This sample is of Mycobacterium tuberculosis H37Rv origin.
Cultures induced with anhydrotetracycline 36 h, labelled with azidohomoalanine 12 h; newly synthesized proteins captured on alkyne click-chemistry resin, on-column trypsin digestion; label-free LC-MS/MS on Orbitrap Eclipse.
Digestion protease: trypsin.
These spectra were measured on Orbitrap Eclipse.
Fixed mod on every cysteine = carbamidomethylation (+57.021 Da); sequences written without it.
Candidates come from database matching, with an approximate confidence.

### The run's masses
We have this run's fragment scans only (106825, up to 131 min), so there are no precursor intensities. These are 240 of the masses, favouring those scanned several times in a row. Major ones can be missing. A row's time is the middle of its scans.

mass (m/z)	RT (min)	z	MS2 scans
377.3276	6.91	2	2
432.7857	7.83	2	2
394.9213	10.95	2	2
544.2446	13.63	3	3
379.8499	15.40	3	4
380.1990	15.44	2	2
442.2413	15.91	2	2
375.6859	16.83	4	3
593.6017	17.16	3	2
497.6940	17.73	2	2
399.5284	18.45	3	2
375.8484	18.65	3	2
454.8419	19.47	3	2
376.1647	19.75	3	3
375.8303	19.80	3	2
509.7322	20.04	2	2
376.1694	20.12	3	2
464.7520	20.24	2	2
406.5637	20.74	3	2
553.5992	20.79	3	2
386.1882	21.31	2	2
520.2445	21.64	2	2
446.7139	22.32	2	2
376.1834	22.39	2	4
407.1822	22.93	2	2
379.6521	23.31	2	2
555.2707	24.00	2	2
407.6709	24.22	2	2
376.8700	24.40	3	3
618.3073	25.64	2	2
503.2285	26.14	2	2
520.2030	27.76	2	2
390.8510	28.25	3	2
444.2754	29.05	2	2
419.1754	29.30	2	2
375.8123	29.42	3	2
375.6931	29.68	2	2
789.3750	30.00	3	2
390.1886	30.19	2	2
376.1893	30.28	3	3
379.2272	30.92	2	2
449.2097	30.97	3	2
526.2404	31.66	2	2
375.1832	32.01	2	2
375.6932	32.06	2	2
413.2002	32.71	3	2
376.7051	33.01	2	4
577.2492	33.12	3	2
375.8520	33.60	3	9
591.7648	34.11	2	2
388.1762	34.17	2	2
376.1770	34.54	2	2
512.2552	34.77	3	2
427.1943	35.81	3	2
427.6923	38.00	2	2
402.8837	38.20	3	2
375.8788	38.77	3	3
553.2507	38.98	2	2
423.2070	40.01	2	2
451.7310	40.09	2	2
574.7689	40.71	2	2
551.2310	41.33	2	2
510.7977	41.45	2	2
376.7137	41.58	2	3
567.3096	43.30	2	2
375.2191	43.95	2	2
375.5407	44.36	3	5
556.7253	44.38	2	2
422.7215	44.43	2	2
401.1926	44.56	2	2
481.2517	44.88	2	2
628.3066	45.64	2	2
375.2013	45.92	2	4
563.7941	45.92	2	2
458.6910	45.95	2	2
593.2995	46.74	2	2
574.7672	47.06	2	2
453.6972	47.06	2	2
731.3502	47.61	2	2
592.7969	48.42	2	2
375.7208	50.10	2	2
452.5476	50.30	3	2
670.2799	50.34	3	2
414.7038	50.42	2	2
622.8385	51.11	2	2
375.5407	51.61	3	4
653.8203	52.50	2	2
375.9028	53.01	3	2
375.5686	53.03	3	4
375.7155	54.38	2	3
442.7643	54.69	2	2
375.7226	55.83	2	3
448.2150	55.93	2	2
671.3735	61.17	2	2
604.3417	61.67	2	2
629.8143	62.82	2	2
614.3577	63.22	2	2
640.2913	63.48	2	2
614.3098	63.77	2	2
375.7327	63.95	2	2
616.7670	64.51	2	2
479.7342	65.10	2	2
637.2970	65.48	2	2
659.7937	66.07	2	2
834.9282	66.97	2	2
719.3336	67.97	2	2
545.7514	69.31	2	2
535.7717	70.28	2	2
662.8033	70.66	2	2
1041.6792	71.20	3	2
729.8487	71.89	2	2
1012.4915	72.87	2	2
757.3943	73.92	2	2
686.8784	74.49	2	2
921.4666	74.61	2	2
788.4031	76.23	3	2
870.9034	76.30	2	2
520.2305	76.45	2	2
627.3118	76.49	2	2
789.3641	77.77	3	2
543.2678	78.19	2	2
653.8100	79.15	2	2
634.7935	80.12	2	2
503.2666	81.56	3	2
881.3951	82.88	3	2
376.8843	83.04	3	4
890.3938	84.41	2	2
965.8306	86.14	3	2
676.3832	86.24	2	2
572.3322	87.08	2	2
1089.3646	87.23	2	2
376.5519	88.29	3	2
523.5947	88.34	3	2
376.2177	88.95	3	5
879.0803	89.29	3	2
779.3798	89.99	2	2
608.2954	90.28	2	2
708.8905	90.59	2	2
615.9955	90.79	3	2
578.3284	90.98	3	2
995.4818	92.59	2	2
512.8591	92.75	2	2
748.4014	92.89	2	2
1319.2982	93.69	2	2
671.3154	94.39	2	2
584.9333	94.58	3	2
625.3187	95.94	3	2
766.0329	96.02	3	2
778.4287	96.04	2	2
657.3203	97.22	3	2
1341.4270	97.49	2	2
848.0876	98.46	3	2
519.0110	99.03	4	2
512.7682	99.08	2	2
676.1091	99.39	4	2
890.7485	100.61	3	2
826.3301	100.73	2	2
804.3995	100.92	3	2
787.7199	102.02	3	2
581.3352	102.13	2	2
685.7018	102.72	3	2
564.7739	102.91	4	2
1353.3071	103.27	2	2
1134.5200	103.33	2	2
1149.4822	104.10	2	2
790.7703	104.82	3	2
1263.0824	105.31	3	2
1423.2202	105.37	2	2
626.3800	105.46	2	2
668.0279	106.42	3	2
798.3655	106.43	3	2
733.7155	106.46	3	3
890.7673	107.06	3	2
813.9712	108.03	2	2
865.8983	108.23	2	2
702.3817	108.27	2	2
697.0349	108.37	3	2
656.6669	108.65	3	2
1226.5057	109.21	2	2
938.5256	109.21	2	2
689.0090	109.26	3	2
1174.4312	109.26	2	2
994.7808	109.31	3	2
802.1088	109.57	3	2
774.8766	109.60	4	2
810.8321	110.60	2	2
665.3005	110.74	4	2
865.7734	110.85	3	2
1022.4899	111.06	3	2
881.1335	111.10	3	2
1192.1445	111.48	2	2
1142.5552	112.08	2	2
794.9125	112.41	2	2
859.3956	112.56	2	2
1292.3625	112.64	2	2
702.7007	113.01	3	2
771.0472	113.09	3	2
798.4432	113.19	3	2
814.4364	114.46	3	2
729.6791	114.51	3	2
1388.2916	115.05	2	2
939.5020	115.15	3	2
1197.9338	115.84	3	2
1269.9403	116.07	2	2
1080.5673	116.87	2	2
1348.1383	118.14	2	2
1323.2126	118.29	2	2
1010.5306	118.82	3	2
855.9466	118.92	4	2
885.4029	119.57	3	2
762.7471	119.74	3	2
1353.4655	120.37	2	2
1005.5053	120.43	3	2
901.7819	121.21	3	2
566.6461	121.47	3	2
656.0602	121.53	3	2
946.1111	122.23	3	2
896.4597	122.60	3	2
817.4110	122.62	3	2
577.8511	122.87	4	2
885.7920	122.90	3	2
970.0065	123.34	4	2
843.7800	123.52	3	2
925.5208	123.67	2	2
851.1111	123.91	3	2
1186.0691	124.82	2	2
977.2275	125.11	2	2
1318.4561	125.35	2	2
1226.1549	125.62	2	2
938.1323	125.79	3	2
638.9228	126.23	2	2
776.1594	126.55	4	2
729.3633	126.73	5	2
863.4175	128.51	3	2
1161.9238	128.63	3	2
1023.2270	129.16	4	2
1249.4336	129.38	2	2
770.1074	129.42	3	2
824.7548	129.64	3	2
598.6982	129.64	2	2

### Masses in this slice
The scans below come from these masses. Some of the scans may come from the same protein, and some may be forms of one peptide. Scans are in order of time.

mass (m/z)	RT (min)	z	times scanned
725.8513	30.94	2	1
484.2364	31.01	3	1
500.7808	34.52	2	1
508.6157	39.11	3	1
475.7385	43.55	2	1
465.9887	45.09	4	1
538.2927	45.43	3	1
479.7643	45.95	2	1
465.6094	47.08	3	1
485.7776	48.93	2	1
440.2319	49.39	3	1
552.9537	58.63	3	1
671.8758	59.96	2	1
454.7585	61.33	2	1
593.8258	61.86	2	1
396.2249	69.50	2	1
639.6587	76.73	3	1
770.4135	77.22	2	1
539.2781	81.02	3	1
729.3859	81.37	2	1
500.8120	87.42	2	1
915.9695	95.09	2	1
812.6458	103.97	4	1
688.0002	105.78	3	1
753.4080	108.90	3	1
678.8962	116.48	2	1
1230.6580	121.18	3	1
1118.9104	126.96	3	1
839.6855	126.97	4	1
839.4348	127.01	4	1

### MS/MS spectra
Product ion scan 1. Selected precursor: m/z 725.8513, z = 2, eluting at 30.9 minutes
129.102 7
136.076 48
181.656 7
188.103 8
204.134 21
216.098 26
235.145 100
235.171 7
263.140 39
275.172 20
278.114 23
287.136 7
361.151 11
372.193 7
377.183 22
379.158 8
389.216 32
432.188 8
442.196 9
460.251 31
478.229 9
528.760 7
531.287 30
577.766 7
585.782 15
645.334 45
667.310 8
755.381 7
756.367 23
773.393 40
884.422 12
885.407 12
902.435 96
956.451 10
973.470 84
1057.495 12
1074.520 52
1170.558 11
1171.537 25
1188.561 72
Assigned peaks: 204.134 = y2 +GK | 275.172 = y3 +A | 389.216 = y4 +N | 460.251 = y5 +A | 531.287 = y6 +A | 645.334 = y7 +N | 773.393 = y8 +Q | 902.435 = y9 +E | 973.470 = y10 +A | 1074.520 = y11 +T | 1188.561 = y12 +N | 263.140 = b2 +VY | 377.183 = b3 +N | 478.229 = b4 +T | 129.102 = y1-H2O | 372.193 = y4-NH3 | 756.367 = y8-NH3 | 884.422 = y9-H2O | 885.407 = y9-NH3 | 956.451 = y10-NH3 | 1057.495 = y11-NH3 | 528.760 = y11-H2O++ | 1170.558 = y12-H2O | 1171.537 = y12-NH3 | 585.782 = y12-H2O++ | 667.310 = y13-H2O++ | 235.145 = a2 | 188.103 = internal NT-CO | 216.098 = internal NT | 278.114 = internal YN | 287.136 = internal NTA | 136.076 = immonium Y
Candidate sequences:
1. VYNTAEQNAANAGK - very strong

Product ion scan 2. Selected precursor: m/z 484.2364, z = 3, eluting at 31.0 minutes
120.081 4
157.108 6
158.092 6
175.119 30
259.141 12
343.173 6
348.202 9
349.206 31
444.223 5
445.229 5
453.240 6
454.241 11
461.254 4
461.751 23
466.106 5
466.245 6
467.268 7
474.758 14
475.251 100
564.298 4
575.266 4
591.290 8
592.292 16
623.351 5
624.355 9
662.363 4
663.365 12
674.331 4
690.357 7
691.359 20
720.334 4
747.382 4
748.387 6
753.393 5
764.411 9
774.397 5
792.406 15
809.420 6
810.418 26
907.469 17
Assigned peaks: no ion series assigned
Candidate sequences:
1. VYNTAEQNAANAGK - weak
2. RYHGRGM(+15.99)VDTSR - very weak
The evidence is split between these peptides.
Probable co-eluting peptide: RGETFVTR, charge 2, m/z 483.26; its peaks: 175.119 = y1 | 343.173 = b3 | 444.223 = b4 | 591.290 = b5 | 623.351 = y5 | 690.357 = b6 | 809.420 = y7

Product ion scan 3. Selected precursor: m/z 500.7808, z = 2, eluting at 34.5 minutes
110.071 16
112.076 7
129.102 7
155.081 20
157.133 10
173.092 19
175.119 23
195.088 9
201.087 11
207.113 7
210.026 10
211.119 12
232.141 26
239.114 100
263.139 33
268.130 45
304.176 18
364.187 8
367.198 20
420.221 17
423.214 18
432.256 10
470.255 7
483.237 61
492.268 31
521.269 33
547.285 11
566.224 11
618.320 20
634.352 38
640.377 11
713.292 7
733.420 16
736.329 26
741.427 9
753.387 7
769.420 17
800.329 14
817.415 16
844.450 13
Assigned peaks: 175.119 = y1 +R | 232.141 = y2 +G | 844.450 = y8 | 640.377 = b6 | 769.420 = b7 +E | 741.427 = a7 | 492.268 = precursor-NH3++
Candidate sequences:
1. RGELLAEGR - very strong

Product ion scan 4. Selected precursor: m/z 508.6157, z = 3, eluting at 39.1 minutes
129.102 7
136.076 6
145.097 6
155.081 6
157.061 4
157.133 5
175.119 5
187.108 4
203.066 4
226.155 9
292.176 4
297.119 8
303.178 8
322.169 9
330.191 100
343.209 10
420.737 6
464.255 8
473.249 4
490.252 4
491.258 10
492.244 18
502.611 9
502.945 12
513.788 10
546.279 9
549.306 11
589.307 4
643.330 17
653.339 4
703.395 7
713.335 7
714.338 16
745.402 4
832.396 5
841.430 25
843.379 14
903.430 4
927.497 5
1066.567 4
Assigned peaks: 420.737 = y7++ | 927.497 = y8 +S | 464.255 = y8++ | 513.788 = y9++ +V | 549.306 = y10++ +A | 129.102 = y1-H2O | 297.119 = b3-NH3 | 502.611 = precursor-H2O+++ | 502.945 = precursor-H2O+++ M+1
Candidate sequences:
1. QANLAVSHAESIRK - strong

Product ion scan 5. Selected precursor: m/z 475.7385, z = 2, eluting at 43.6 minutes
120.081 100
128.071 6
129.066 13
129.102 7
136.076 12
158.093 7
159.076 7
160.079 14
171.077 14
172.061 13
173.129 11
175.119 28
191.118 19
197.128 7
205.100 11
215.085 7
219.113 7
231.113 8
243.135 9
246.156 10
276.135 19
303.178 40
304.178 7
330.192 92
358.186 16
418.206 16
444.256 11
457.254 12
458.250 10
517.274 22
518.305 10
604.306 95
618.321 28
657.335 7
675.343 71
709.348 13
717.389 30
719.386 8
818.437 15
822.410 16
Assigned peaks: 175.119 = y1 +R | 246.156 = y2 +A | 303.178 = y3 +G | 418.206 = y4 +D | 517.274 = y5 +V | 604.306 = y6 +S | 675.343 = y7 +A | 822.410 = y8 +F | 129.066 = b2 +GA | 276.135 = b3 +F | 158.093 = y1-NH3 | 657.335 = y7-H2O | 159.076 = internal AS | 191.118 = internal AF-CO | 219.113 = internal AF | 120.081 = immonium F
Candidate sequences:
1. GAFASVDGAR - very strong

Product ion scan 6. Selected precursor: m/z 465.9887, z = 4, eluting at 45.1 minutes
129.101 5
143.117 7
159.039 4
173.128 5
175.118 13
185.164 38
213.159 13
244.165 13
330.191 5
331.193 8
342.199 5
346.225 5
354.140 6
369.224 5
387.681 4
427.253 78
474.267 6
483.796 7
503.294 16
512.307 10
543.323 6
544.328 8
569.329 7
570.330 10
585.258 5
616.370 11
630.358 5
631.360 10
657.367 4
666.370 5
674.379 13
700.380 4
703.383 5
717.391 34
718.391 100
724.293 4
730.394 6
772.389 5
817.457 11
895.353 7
Assigned peaks: 175.118 = y1 +R | 369.224 = y3 +PP | 342.199 = y6++ +TGR | 427.253 = y8++ +GL | 483.796 = y9++ +I | 512.307 = y10++ +G | 569.329 = y11++ +N | 354.140 = b3 +TDH | 724.293 = b7 | 895.353 = b9 +NG | 666.370 = y6-NH3 | 503.294 = y10-H2O++
Candidate sequences:
1. TDHPDTGNGIGLTGRPPR - strong

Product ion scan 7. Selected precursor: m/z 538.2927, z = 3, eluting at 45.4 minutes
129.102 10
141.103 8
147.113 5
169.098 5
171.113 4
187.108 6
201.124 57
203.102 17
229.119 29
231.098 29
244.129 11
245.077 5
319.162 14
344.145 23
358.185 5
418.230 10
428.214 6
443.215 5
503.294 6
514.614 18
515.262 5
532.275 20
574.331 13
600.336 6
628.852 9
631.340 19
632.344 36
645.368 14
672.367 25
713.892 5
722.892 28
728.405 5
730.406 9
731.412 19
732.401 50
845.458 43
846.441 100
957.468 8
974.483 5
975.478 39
Assigned peaks: 147.113 = y1 +K | 600.336 = y12++ | 628.852 = y13++ +G | 672.367 = y14++ +S | 722.892 = y15++ +T | 514.614 = y16+++ +P | 169.098 = b2 +AP | 129.102 = y1-H2O | 187.108 = y2-NH3 | 713.892 = y15-H2O++ | 141.103 = a2
Candidate sequences:
1. APTSGTVDRPGTVGLGK - strong
Probable co-eluting peptide: VEDVVNVGDK, charge 2, m/z 537.28; its peaks: 229.119 = b2 | 319.162 = y3 | 344.145 = b3 | 418.230 = y4 | 443.215 = b4 | 532.275 = y5 | 631.340 = y6 | 730.406 = y7 | 974.483 = y9

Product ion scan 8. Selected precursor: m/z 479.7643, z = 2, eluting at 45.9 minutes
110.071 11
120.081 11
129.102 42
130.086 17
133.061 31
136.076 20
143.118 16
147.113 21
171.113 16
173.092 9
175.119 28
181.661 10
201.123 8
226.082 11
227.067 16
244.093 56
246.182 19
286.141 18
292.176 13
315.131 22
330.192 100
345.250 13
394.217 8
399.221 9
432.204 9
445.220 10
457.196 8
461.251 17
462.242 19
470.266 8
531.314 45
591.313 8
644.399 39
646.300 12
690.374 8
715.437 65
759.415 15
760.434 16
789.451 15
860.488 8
Assigned peaks: 147.113 = y1 +K | 246.182 = y2 +V | 345.250 = y3 +V | 531.314 = y5 +GE | 644.399 = y6 +I | 715.437 = y7 +A | 244.093 = b2 +DQ | 315.131 = b3 +A | 129.102 = y1-H2O | 130.086 = y1-NH3 | 226.082 = b2-H2O | 227.067 = b2-NH3 | 286.141 = internal GEV
Candidate sequences:
1. DQAIGEVVK - very strong

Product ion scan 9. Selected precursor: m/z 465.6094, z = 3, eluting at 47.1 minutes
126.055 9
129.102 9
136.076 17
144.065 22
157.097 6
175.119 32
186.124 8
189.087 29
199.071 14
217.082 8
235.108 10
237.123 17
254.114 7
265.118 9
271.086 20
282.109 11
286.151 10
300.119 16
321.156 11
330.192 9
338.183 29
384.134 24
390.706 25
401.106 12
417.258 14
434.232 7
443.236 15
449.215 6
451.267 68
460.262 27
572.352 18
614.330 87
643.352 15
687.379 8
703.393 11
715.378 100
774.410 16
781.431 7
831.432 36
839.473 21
Assigned peaks: 175.119 = y1 +R | 643.352 = y6 | 839.473 = y8 +PV
Candidate sequences:
1. IGTVGKPVPGNSLR - weak
Probable co-eluting peptide: VGSDGINIR, charge 2, m/z 465.75; its peaks: 157.097 = b2 | 572.352 = y5 | 687.379 = y6 | 774.410 = y7 | 831.432 = y8

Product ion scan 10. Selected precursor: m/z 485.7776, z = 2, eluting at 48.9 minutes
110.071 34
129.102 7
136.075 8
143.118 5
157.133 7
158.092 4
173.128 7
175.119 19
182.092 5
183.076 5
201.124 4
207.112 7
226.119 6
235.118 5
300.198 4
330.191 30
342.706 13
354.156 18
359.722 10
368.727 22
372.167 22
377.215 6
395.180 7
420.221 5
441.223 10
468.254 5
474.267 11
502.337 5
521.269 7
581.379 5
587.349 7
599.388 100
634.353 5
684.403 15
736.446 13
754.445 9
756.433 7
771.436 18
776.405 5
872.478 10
Assigned peaks: 175.119 = y1 +R | 502.337 = y4 +TLL | 599.388 = y5 +P | 300.198 = y5++ | 736.446 = y6 +H | 368.727 = y6++ | 372.167 = b3 +AYH | 158.092 = y1-NH3 | 581.379 = y5-H2O | 359.722 = y6-H2O++ | 354.156 = b3-H2O | 207.112 = a2 | 235.118 = internal HP | 110.071 = immonium H | 136.075 = immonium Y
Candidate sequences:
1. AYHPTLLR - very strong
Probable co-eluting peptide: VTSPLVAER, charge 2, m/z 486.28; its peaks: 201.124 = b2 | 474.267 = y4 | 587.349 = y5 | 684.403 = y6 | 771.436 = y7

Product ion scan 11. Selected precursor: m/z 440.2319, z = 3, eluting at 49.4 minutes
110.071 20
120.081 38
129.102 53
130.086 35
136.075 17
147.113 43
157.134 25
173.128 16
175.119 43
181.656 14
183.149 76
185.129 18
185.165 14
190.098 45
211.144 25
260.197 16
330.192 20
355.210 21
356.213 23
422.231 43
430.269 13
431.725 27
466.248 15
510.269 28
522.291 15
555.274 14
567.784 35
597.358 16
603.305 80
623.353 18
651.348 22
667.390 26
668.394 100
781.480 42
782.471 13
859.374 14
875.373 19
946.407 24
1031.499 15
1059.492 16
Assigned peaks: 147.113 = y1 +K | 260.197 = y2 +L | 567.784 = y10++ | 603.305 = y11++ +A | 185.129 = b2 +IA | 1059.492 = b10 | 129.102 = y1-H2O | 130.086 = y1-NH3 | 157.134 = a2 | 1031.499 = a10
Candidate sequences:
1. IACGDRDLASLK - strong

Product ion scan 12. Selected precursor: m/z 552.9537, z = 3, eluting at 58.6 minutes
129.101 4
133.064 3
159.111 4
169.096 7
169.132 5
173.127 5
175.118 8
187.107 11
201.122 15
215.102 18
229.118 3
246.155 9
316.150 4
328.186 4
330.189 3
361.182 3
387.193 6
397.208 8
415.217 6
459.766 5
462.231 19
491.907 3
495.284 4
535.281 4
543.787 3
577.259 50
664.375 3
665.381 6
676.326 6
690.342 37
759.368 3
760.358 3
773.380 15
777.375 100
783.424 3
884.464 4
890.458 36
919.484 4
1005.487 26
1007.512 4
Assigned peaks: 175.118 = y1 +R | 361.182 = y3 +AD | 577.259 = y5 +TD | 676.326 = y6 +V | 773.380 = y7 +P | 387.193 = y7++ | 229.118 = b2 +ID | 783.424 = b7 | 884.464 = b8 +T | 201.122 = a2 | 316.150 = internal VTD
Candidate sequences:
1. IDTKPDLTPVTDADR - very strong
Probable co-eluting peptide: VDISLDSEAR, charge 2, m/z 552.78; its peaks: 215.102 = b2 | 246.155 = y2 | 328.186 = b3 | 415.217 = b4 | 462.231 = y4 | 690.342 = y6 | 777.375 = y7 | 890.458 = y8 | 1005.487 = y9

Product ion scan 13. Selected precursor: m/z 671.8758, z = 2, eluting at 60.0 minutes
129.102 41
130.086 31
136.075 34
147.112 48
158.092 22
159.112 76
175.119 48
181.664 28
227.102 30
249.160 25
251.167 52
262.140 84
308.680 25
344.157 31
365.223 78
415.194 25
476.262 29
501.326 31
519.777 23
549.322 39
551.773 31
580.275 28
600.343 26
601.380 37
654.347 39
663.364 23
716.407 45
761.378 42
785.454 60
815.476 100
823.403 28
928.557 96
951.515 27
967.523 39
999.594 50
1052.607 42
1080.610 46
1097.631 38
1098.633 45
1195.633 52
Assigned peaks: 175.119 = y1 +R | 601.380 = y5 | 716.407 = y6 +D | 815.476 = y7 +V | 928.557 = y8 +I | 999.594 = y9 +A | 344.157 = b4 | 415.194 = b5 +A | 158.092 = y1-NH3 | 663.364 = precursor-NH3++
Candidate sequences:
1. SANAAIVDAINKR - very strong

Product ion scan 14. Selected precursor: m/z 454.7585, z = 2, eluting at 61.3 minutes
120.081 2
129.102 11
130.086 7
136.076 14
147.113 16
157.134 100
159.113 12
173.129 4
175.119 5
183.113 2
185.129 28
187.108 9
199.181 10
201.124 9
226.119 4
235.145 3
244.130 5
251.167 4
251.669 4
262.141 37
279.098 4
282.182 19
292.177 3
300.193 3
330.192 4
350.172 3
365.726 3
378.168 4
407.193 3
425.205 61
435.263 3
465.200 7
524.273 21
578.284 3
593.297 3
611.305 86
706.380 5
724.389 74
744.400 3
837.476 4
Assigned peaks: 147.113 = y1 +K | 262.141 = y2 +D | 425.205 = y3 +Y | 524.273 = y4 +V | 611.305 = y5 +S | 724.389 = y6 +I | 837.476 = y7 +L | 185.129 = b2 +AL | 129.102 = y1-H2O | 130.086 = y1-NH3 | 244.130 = y2-H2O | 407.193 = y3-H2O | 593.297 = y5-H2O | 706.380 = y6-H2O | 744.400 = b7-H2O | 157.134 = a2 | 159.113 = internal SV-CO | 173.129 = internal IS-CO | 183.113 = internal IS-H2O | 187.108 = internal SV | 201.124 = internal IS | 279.098 = internal YD | 282.182 = internal ISV-H2O | 300.193 = internal ISV | 350.172 = internal SVY | 378.168 = internal VYD | 465.200 = internal SVYD | 136.076 = immonium Y
Candidate sequences:
1. ALISVYDK - very strong

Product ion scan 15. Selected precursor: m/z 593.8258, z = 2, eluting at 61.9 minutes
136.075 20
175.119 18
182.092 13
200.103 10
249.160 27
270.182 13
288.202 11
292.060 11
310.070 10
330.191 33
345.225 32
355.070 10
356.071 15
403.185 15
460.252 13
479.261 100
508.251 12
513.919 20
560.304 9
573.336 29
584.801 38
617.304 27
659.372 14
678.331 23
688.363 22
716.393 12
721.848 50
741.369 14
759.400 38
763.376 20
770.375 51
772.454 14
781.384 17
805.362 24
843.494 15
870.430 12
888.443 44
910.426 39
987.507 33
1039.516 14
Against scan 13, the neutral mass is about 156.10 Da lighter. Shifted by that mass: scan 13's y6 to 560.304 (y5 here), y7 to 659.372 (y6 here), y8 to 772.454 (y7 here), y9 to 843.494 (y8 here).
Assigned peaks: 560.304 = y5 | 659.372 = y6 +V | 330.191 = y6++ | 772.454 = y7 +I | 843.494 = y8 +A
Candidate sequences:
1. SANAAIVDAINK - strong

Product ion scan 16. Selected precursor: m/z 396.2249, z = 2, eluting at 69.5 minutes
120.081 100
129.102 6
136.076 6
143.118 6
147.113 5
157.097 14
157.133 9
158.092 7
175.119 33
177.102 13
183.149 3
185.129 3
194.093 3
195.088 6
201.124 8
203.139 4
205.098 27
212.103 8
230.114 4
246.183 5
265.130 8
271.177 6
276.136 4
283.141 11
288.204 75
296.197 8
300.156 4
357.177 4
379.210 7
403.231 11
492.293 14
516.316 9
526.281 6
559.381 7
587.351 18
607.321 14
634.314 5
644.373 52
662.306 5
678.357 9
Assigned peaks: 175.119 = y1 +R | 288.204 = y2 +L | 403.231 = y3 +D | 516.316 = y4 +L | 587.351 = y5 +A | 644.373 = y6 +G | 205.098 = b2 +FG | 276.136 = b3 +A | 158.092 = y1-NH3 | 271.177 = y2-NH3 | 177.102 = a2 | 157.133 = internal AL-CO | 185.129 = internal AL | 300.156 = internal ALD | 357.177 = internal GALD | 120.081 = immonium F
Candidate sequences:
1. FGALDLR - very strong

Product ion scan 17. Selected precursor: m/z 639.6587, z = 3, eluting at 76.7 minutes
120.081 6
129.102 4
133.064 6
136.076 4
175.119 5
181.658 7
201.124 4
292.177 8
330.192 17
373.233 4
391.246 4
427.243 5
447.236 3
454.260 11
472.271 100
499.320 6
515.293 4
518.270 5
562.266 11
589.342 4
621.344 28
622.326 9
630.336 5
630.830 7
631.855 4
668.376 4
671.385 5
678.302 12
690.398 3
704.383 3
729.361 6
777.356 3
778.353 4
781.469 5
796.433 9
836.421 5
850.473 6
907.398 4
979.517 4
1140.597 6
Assigned peaks: 175.119 = y1 +R | 447.236 = y5 | 518.270 = y6 +A | 678.302 = y7 +C | 777.356 = y8 +V | 796.433 = b7 | 1140.597 = b11 | 979.517 = b9-NH3
Candidate sequences:
1. RPLQVSDVTSGVCATGGGR - strong

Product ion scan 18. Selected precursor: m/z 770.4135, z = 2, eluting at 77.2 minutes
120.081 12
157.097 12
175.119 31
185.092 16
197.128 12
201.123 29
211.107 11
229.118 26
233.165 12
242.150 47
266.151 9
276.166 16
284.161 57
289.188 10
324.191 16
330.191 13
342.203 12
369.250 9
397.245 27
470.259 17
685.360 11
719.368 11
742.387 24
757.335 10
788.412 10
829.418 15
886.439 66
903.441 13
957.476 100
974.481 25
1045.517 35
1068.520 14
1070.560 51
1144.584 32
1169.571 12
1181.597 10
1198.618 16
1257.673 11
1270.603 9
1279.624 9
Assigned peaks: 175.119 = y1 +R | 685.360 = y6 | 742.387 = y7 +G | 829.418 = y8 +S | 886.439 = y9 +G | 957.476 = y10 +A | 1070.560 = y11 +I | 1198.618 = y12 +Q | 229.118 = b2 +EV | 342.203 = b3 +L | 470.259 = b4 +Q | 1181.597 = y12-NH3 | 211.107 = b2-H2O | 324.191 = b3-H2O | 201.123 = a2 | 242.150 = internal LQ
Candidate sequences:
1. EVLQIAGSGPNALDR - very strong
Probable co-eluting peptide: SPVIVAADADVDVAAK, charge 2, m/z 770.91; its peaks: 185.092 = b2 | 284.161 = b3 | 289.188 = y3 | 397.245 = b4 | 788.412 = y8 | 903.441 = y9 | 974.481 = y10 | 1045.517 = y11 | 1144.584 = y12 | 1257.673 = y13

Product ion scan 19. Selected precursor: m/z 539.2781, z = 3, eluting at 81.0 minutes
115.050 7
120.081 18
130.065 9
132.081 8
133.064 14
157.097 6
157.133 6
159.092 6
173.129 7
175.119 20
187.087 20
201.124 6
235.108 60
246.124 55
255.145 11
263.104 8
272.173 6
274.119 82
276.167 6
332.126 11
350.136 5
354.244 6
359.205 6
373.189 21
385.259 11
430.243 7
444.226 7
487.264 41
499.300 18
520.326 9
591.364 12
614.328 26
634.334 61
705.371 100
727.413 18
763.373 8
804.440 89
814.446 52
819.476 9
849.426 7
Assigned peaks: no ion series assigned
Candidate sequences: unassigned
A peptide near this m/z would explain some peaks: DFSLDNPIR, charge 2, m/z 538.77; its peaks: 175.119 = y1 | 263.104 = b2 | 350.136 = b3 | 499.300 = y4 | 614.328 = y5 | 727.413 = y6 | 814.446 = y7

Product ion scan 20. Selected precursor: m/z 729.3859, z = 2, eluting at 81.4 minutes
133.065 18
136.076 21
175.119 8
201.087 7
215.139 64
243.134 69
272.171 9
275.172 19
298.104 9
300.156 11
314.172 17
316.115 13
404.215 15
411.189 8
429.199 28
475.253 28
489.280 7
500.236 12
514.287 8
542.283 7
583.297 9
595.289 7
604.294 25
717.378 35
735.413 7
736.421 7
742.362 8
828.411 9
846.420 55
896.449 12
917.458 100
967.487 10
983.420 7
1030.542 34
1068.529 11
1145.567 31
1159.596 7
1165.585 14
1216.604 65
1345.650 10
Assigned peaks: 175.119 = y1 +R | 1159.596 = y10 | 742.362 = y6-NH3
Candidate sequences:
1. QAVSALEDQLEVR - weak
Probable co-eluting peptide: LEADLAELEAEGAK, charge 2, m/z 729.87; its peaks: 243.134 = b2 | 275.172 = y3 | 314.172 = b3 | 404.215 = y4 | 429.199 = b4 | 475.253 = y5 | 542.283 = b5 | 604.294 = y6 | 717.378 = y7 | 846.420 = y8 | 917.458 = y9 | 1030.542 = y10 | 1145.567 = y11 | 1216.604 = y12 | 1345.650 = y13

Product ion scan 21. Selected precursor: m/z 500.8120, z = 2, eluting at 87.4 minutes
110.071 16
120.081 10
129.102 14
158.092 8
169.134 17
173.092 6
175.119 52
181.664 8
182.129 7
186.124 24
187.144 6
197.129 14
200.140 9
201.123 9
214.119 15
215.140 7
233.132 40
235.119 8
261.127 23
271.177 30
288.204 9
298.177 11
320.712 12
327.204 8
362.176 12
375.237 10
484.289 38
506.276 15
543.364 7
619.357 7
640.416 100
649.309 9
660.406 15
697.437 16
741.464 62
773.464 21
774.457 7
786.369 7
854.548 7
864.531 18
Assigned peaks: 175.119 = y1 +R | 375.237 = y3 +LS | 660.406 = y6 +ATL | 158.092 = y1-NH3 | 854.548 = y8-H2O | 200.140 = a2
Candidate sequences:
1. QVIATLLSR - strong
Probable co-eluting peptide: M(+15.99)ITPAALLR, charge 2, m/z 501.29; its peaks: 261.127 = b2 | 288.204 = y2 | 362.176 = b3 | 543.364 = y5 | 640.416 = y6 | 741.464 = y7

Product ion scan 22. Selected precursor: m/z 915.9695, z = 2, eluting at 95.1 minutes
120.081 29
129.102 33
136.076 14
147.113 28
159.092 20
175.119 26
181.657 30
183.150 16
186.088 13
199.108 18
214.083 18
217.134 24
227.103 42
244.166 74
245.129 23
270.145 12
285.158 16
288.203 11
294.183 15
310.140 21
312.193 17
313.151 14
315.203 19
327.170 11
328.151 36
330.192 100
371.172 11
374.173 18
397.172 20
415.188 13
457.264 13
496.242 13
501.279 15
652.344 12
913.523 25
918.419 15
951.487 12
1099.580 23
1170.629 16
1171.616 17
Assigned peaks: 147.113 = y1 +K | 244.166 = y2 +P | 315.203 = y3 +A | 501.279 = y4 +W | 913.523 = y8 | 457.264 = y8++ | 1099.580 = y10 +GE | 1170.629 = y11 +A | 245.129 = b2 +FP | 374.173 = b3 +E | 918.419 = b9 | 129.102 = y1-H2O | 217.134 = a2 | 294.183 = internal PIT-H2O | 310.140 = internal PET-H2O | 312.193 = internal PIT | 328.151 = internal PET | 120.081 = immonium F | 159.092 = immonium W
Candidate sequences:
1. FPETSVAGEPITTWAPK - very strong

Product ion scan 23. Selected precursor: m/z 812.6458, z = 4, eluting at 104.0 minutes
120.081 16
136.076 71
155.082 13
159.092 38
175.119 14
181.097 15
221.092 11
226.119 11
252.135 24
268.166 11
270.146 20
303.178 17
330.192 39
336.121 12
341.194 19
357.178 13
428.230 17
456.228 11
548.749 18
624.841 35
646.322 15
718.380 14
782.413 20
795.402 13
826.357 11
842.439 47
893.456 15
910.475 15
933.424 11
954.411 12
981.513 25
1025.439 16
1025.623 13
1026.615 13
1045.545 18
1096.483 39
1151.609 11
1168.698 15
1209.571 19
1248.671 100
Assigned peaks: 341.194 = y3 +HGK | 782.413 = y7 | 910.475 = y8 +Q | 981.513 = y9 +A | 1151.609 = y11 +GL | 1248.671 = y12 +P | 624.841 = y12++ | 221.092 = b2 +YG | 826.357 = b7 | 954.411 = b8 +Q | 1025.439 = b9 +A | 1096.483 = b10 +A | 548.749 = b10++ | 1209.571 = b11 +L | 893.456 = y8-NH3 | 795.402 = y15-NH3++ | 155.082 = internal PG | 252.135 = internal PTA-H2O | 268.166 = internal PGL | 270.146 = internal PTA | 336.121 = internal YGD | 456.228 = internal PTAW | 136.076 = immonium Y | 159.092 = immonium W
Candidate sequences:
1. YGENPHQQAALYGDPTAWPGLAQAEQLHGK - strong

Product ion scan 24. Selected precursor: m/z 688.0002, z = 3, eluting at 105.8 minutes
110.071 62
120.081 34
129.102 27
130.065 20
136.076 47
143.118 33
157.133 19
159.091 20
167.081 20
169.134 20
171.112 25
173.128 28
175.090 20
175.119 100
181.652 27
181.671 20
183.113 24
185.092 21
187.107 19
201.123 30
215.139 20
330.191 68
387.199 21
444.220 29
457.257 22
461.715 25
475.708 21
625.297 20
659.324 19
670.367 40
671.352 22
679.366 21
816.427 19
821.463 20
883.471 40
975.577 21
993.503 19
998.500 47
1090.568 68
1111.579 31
Assigned peaks: no ion series assigned
Candidate sequences: no confident match

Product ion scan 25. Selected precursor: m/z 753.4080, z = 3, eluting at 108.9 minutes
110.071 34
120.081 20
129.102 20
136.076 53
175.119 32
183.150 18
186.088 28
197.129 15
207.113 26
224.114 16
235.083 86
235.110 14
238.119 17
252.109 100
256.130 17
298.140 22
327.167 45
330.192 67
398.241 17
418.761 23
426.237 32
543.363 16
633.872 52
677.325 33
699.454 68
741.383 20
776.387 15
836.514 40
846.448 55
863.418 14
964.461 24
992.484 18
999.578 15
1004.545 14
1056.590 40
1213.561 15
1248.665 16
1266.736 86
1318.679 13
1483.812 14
Assigned peaks: 175.119 = y1 +R | 543.363 = y5 | 699.454 = y7 +GV | 836.514 = y8 +H | 418.761 = y8++ | 999.578 = y9 +Y | 1056.590 = y10 +G | 1266.736 = y12 +PL | 633.872 = y12++ | 252.109 = b2 +NH | 992.484 = b10 | 235.083 = b2-NH3 | 224.114 = a2 | 238.119 = internal PSA-H2O | 256.130 = internal PSA | 327.167 = internal PSAA | 426.237 = internal PSAAV | 110.071 = immonium H | 136.076 = immonium Y
Candidate sequences:
1. NHPSAAVVTDPLGYHGVLAALR - strong

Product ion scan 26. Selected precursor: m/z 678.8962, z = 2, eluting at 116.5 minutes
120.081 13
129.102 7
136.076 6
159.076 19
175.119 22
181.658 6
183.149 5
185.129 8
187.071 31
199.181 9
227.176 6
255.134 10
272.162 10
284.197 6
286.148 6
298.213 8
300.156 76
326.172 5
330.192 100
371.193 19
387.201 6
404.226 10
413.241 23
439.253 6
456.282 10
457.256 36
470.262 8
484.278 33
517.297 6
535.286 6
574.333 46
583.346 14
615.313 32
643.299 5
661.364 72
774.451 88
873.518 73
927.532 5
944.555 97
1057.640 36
Assigned peaks: 175.119 = y1 +R | 404.226 = y3 +TQ | 574.333 = y5 +GL | 661.364 = y6 +S | 774.451 = y7 +L | 873.518 = y8 +V | 944.555 = y9 +A | 1057.640 = y10 +L | 187.071 = b2 +DA | 300.156 = b3 +L | 413.241 = b4 +L | 484.278 = b5 +A | 583.346 = b6 +V | 387.201 = y3-NH3 | 927.532 = y9-NH3 | 159.076 = a2 | 272.162 = a3 | 456.282 = a5 | 185.129 = internal AL | 199.181 = internal LL-CO | 227.176 = internal LL | 284.197 = internal LAV | 298.213 = internal ALL
Candidate sequences:
1. DALLAVLSGLTQR - very strong

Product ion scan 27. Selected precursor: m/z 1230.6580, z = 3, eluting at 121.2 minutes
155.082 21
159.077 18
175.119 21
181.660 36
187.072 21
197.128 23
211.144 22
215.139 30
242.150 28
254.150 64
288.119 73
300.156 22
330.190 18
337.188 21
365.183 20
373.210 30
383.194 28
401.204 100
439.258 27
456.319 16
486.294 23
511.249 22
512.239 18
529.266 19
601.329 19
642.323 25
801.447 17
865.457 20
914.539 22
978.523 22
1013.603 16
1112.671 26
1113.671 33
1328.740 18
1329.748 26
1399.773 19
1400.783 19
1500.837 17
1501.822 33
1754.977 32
Assigned peaks: no ion series assigned
Candidate sequences: no confident match

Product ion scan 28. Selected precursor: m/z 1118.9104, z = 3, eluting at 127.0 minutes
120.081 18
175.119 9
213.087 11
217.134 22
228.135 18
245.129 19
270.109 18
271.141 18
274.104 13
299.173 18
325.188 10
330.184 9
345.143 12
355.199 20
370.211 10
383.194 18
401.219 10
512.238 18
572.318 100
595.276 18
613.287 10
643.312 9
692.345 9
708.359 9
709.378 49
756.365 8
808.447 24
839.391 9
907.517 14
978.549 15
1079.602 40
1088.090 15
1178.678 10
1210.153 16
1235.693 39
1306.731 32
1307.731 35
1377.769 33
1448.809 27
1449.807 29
Assigned peaks: 175.119 = y1 +R | 572.318 = y6 | 709.378 = y7 +H | 808.447 = y8 +V | 907.517 = y9 +V | 978.549 = y10 +A | 1079.602 = y11 +T | 1178.678 = y12 +V | 1235.693 = y13 +G | 1306.731 = y14 +A | 1377.769 = y15 +A | 1448.809 = y16 +A | 228.135 = b3 +GAV | 299.173 = b4 +A | 370.211 = b5 +A | 643.312 = b8 +SDA | 401.219 = y4-NH3 | 692.345 = y7-NH3 | 213.087 = internal PD | 217.134 = internal FP-CO | 245.129 = internal FP | 270.109 = internal PDG | 271.141 = internal AAAG | 274.104 = internal ASD | 345.143 = internal AASD | 383.194 = internal PDGL | 512.238 = internal PDGLE | 613.287 = internal PDGLET | 120.081 = immonium F | 1307.731 = y14 M+1 | 1449.807 = y16 M+1
Candidate sequences:
1. GAVAASDAFFPFPDGLETLAAAGVTAVVHPGGSVR - strong

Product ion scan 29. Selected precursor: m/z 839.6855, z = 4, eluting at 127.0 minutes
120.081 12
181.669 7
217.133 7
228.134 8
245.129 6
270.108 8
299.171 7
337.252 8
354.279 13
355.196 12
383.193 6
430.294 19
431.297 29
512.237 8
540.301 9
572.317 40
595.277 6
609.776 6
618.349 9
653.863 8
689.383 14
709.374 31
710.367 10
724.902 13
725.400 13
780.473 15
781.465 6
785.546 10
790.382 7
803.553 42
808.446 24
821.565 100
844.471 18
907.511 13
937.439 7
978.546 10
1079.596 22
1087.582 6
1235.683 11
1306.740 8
Assigned peaks: 572.317 = y6 | 709.374 = y7 +H | 355.196 = y7++ | 808.446 = y8 +V | 907.511 = y9 +V | 978.546 = y10 +A | 1079.596 = y11 +T | 540.301 = y11++ | 1235.683 = y13 +GV | 618.349 = y13++ | 1306.740 = y14 +A | 653.863 = y14++ | 689.383 = y15++ +A | 724.902 = y16++ +A | 1087.582 = y23++ | 725.400 = y23+++ | 228.134 = b3 +GAV | 299.171 = b4 +A | 790.382 = b9 | 937.439 = b10 +F | 217.133 = internal FP-CO | 245.129 = internal FP | 270.108 = internal PDG | 383.193 = internal PDGL | 512.237 = internal PDGLE | 120.081 = immonium F
Candidate sequences:
1. GAVAASDAFFPFPDGLETLAAAGVTAVVHPGGSVR picked at isotope +1 - strong

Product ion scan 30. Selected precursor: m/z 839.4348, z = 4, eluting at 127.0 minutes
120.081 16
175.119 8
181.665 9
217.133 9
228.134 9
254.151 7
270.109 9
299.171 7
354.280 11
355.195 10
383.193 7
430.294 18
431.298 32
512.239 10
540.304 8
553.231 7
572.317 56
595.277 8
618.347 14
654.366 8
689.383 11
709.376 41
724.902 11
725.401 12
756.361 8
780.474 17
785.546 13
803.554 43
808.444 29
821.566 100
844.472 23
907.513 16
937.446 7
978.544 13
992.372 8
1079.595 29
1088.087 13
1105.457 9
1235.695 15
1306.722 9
Same neutral mass as scan 28, at another charge and at about the same time. The peaks in common include scan 28's y6, y7, y8, y9, y10, y11, y13 and y14.
Assigned peaks: 175.119 = y1 +R | 572.317 = y6 | 709.376 = y7 +H | 355.195 = y7++ | 808.444 = y8 +V | 907.513 = y9 +V | 978.544 = y10 +A | 1079.595 = y11 +T | 540.304 = y11++ | 1235.695 = y13 +GV | 618.347 = y13++ | 1306.722 = y14 +A | 689.383 = y15++ +A | 724.902 = y16++ +A | 725.401 = y23+++ | 228.134 = b3 +GAV | 299.171 = b4 +A | 937.446 = b10 | 270.109 = internal PDG | 383.193 = internal PDGL | 512.239 = internal PDGLE | 120.081 = immonium F
Candidate sequences:
1. GAVAASDAFFPFPDGLETLAAAGVTAVVHPGGSVR - strong

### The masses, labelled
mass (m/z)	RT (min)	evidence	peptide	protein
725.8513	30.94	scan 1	VYNTAEQNAANAGK	fadD15
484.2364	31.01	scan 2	VYNTAEQNAANAGK (uncertain)	fadD15, if the peptide is right
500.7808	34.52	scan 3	RGELLAEGR	eccA2
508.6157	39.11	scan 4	QANLAVSHAESIRK	fadD15
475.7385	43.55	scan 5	GAFASVDGAR	hisN
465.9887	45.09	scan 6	TDHPDTGNGIGLTGRPPR	Rv1708
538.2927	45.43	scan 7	APTSGTVDRPGTVGLGK	Rv2326c
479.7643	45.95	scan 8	DQAIGEVVK	mce1B
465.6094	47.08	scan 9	IGTVGKPVPGNSLR (uncertain)	fadD15, if the peptide is right
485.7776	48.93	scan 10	AYHPTLLR	fadD15
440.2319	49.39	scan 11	IACGDRDLASLK	eccA2
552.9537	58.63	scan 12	IDTKPDLTPVTDADR	hisN
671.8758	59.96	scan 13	SANAAIVDAINKR	mazE4
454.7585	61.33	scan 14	ALISVYDK	purH
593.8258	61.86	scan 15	SANAAIVDAINK	mazE4
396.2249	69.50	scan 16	FGALDLR	hisN
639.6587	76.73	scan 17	RPLQVSDVTSGVCATGGGR	gpgS
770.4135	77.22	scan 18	EVLQIAGSGPNALDR	fadD15
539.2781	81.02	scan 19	unassigned	-
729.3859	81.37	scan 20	QAVSALEDQLEVR (uncertain)	eccA2, if the peptide is right
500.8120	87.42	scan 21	QVIATLLSR	gpgS
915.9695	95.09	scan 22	FPETSVAGEPITTWAPK	Rv1708
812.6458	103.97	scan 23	YGENPHQQAALYGDPTAWPGLAQAEQLHGK	purH
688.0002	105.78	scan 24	unassigned	-
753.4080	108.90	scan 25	NHPSAAVVTDPLGYHGVLAALR	purH
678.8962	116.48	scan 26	DALLAVLSGLTQR	Rv2326c
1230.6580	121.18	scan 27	unassigned	-
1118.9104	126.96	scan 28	GAVAASDAFFPFPDGLETLAAAGVTAVVHPGGSVR	purH
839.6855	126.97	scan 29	GAVAASDAFFPFPDGLETLAAAGVTAVVHPGGSVR picked at isotope +1	purH
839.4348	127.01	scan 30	GAVAASDAFFPFPDGLETLAAAGVTAVVHPGGSVR	purH

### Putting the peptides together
- Scans 1, 4, 10 and 18: 4 peptides of Long-chain-fatty-acid--CoA ligase FadD15 (fadD15, O53521). These scans cover residues 144-158, 215-222, 283-296 and 546-559 of its 600 residues. Scans 2 and 9 may belong here too.
- Scans 3 and 11: 2 peptides of ESX-2 secretion system protein EccA2 (eccA2, P9WPH7). These scans cover residues 55-66 and 318-326 of its 619 residues. Scan 20 may belong here too.
- Scans 5, 12 and 16: 3 peptides of Histidinol-phosphatase (hisN, P95189). These scans cover residues 24-45 and 131-140 of its 260 residues.
- Scans 6 and 22: 2 peptides of Uncharacterized protein Rv1708 (Rv1708, P9WLT1). These scans cover residues 33-50 and 282-298 of its 318 residues.
- Scans 7 and 26: 2 peptides of Uncharacterized ABC transporter ATP-binding protein Rv2326c (Rv2326c, P9WQI7). These scans cover residues 302-318 and 410-422 of its 697 residues.
- Scans 13 and 15: 2 peptides of Probable antitoxin MazE4 (mazE4, P9WJ91). These scans cover residues 41-53 of its 100 residues.
- Scans 14, 23, 25, 28, 29 and 30: 4 peptides of Bifunctional purine biosynthesis protein PurH (purH, P9WHM7). These scans cover residues 13-20, 144-165, 225-254 and 464-498 of its 523 residues.
- Scans 17 and 21: 2 peptides of Glucosyl-3-phosphoglycerate synthase (gpgS, P9WMW9). These scans cover residues 167-185 and 272-280 of its 324 residues.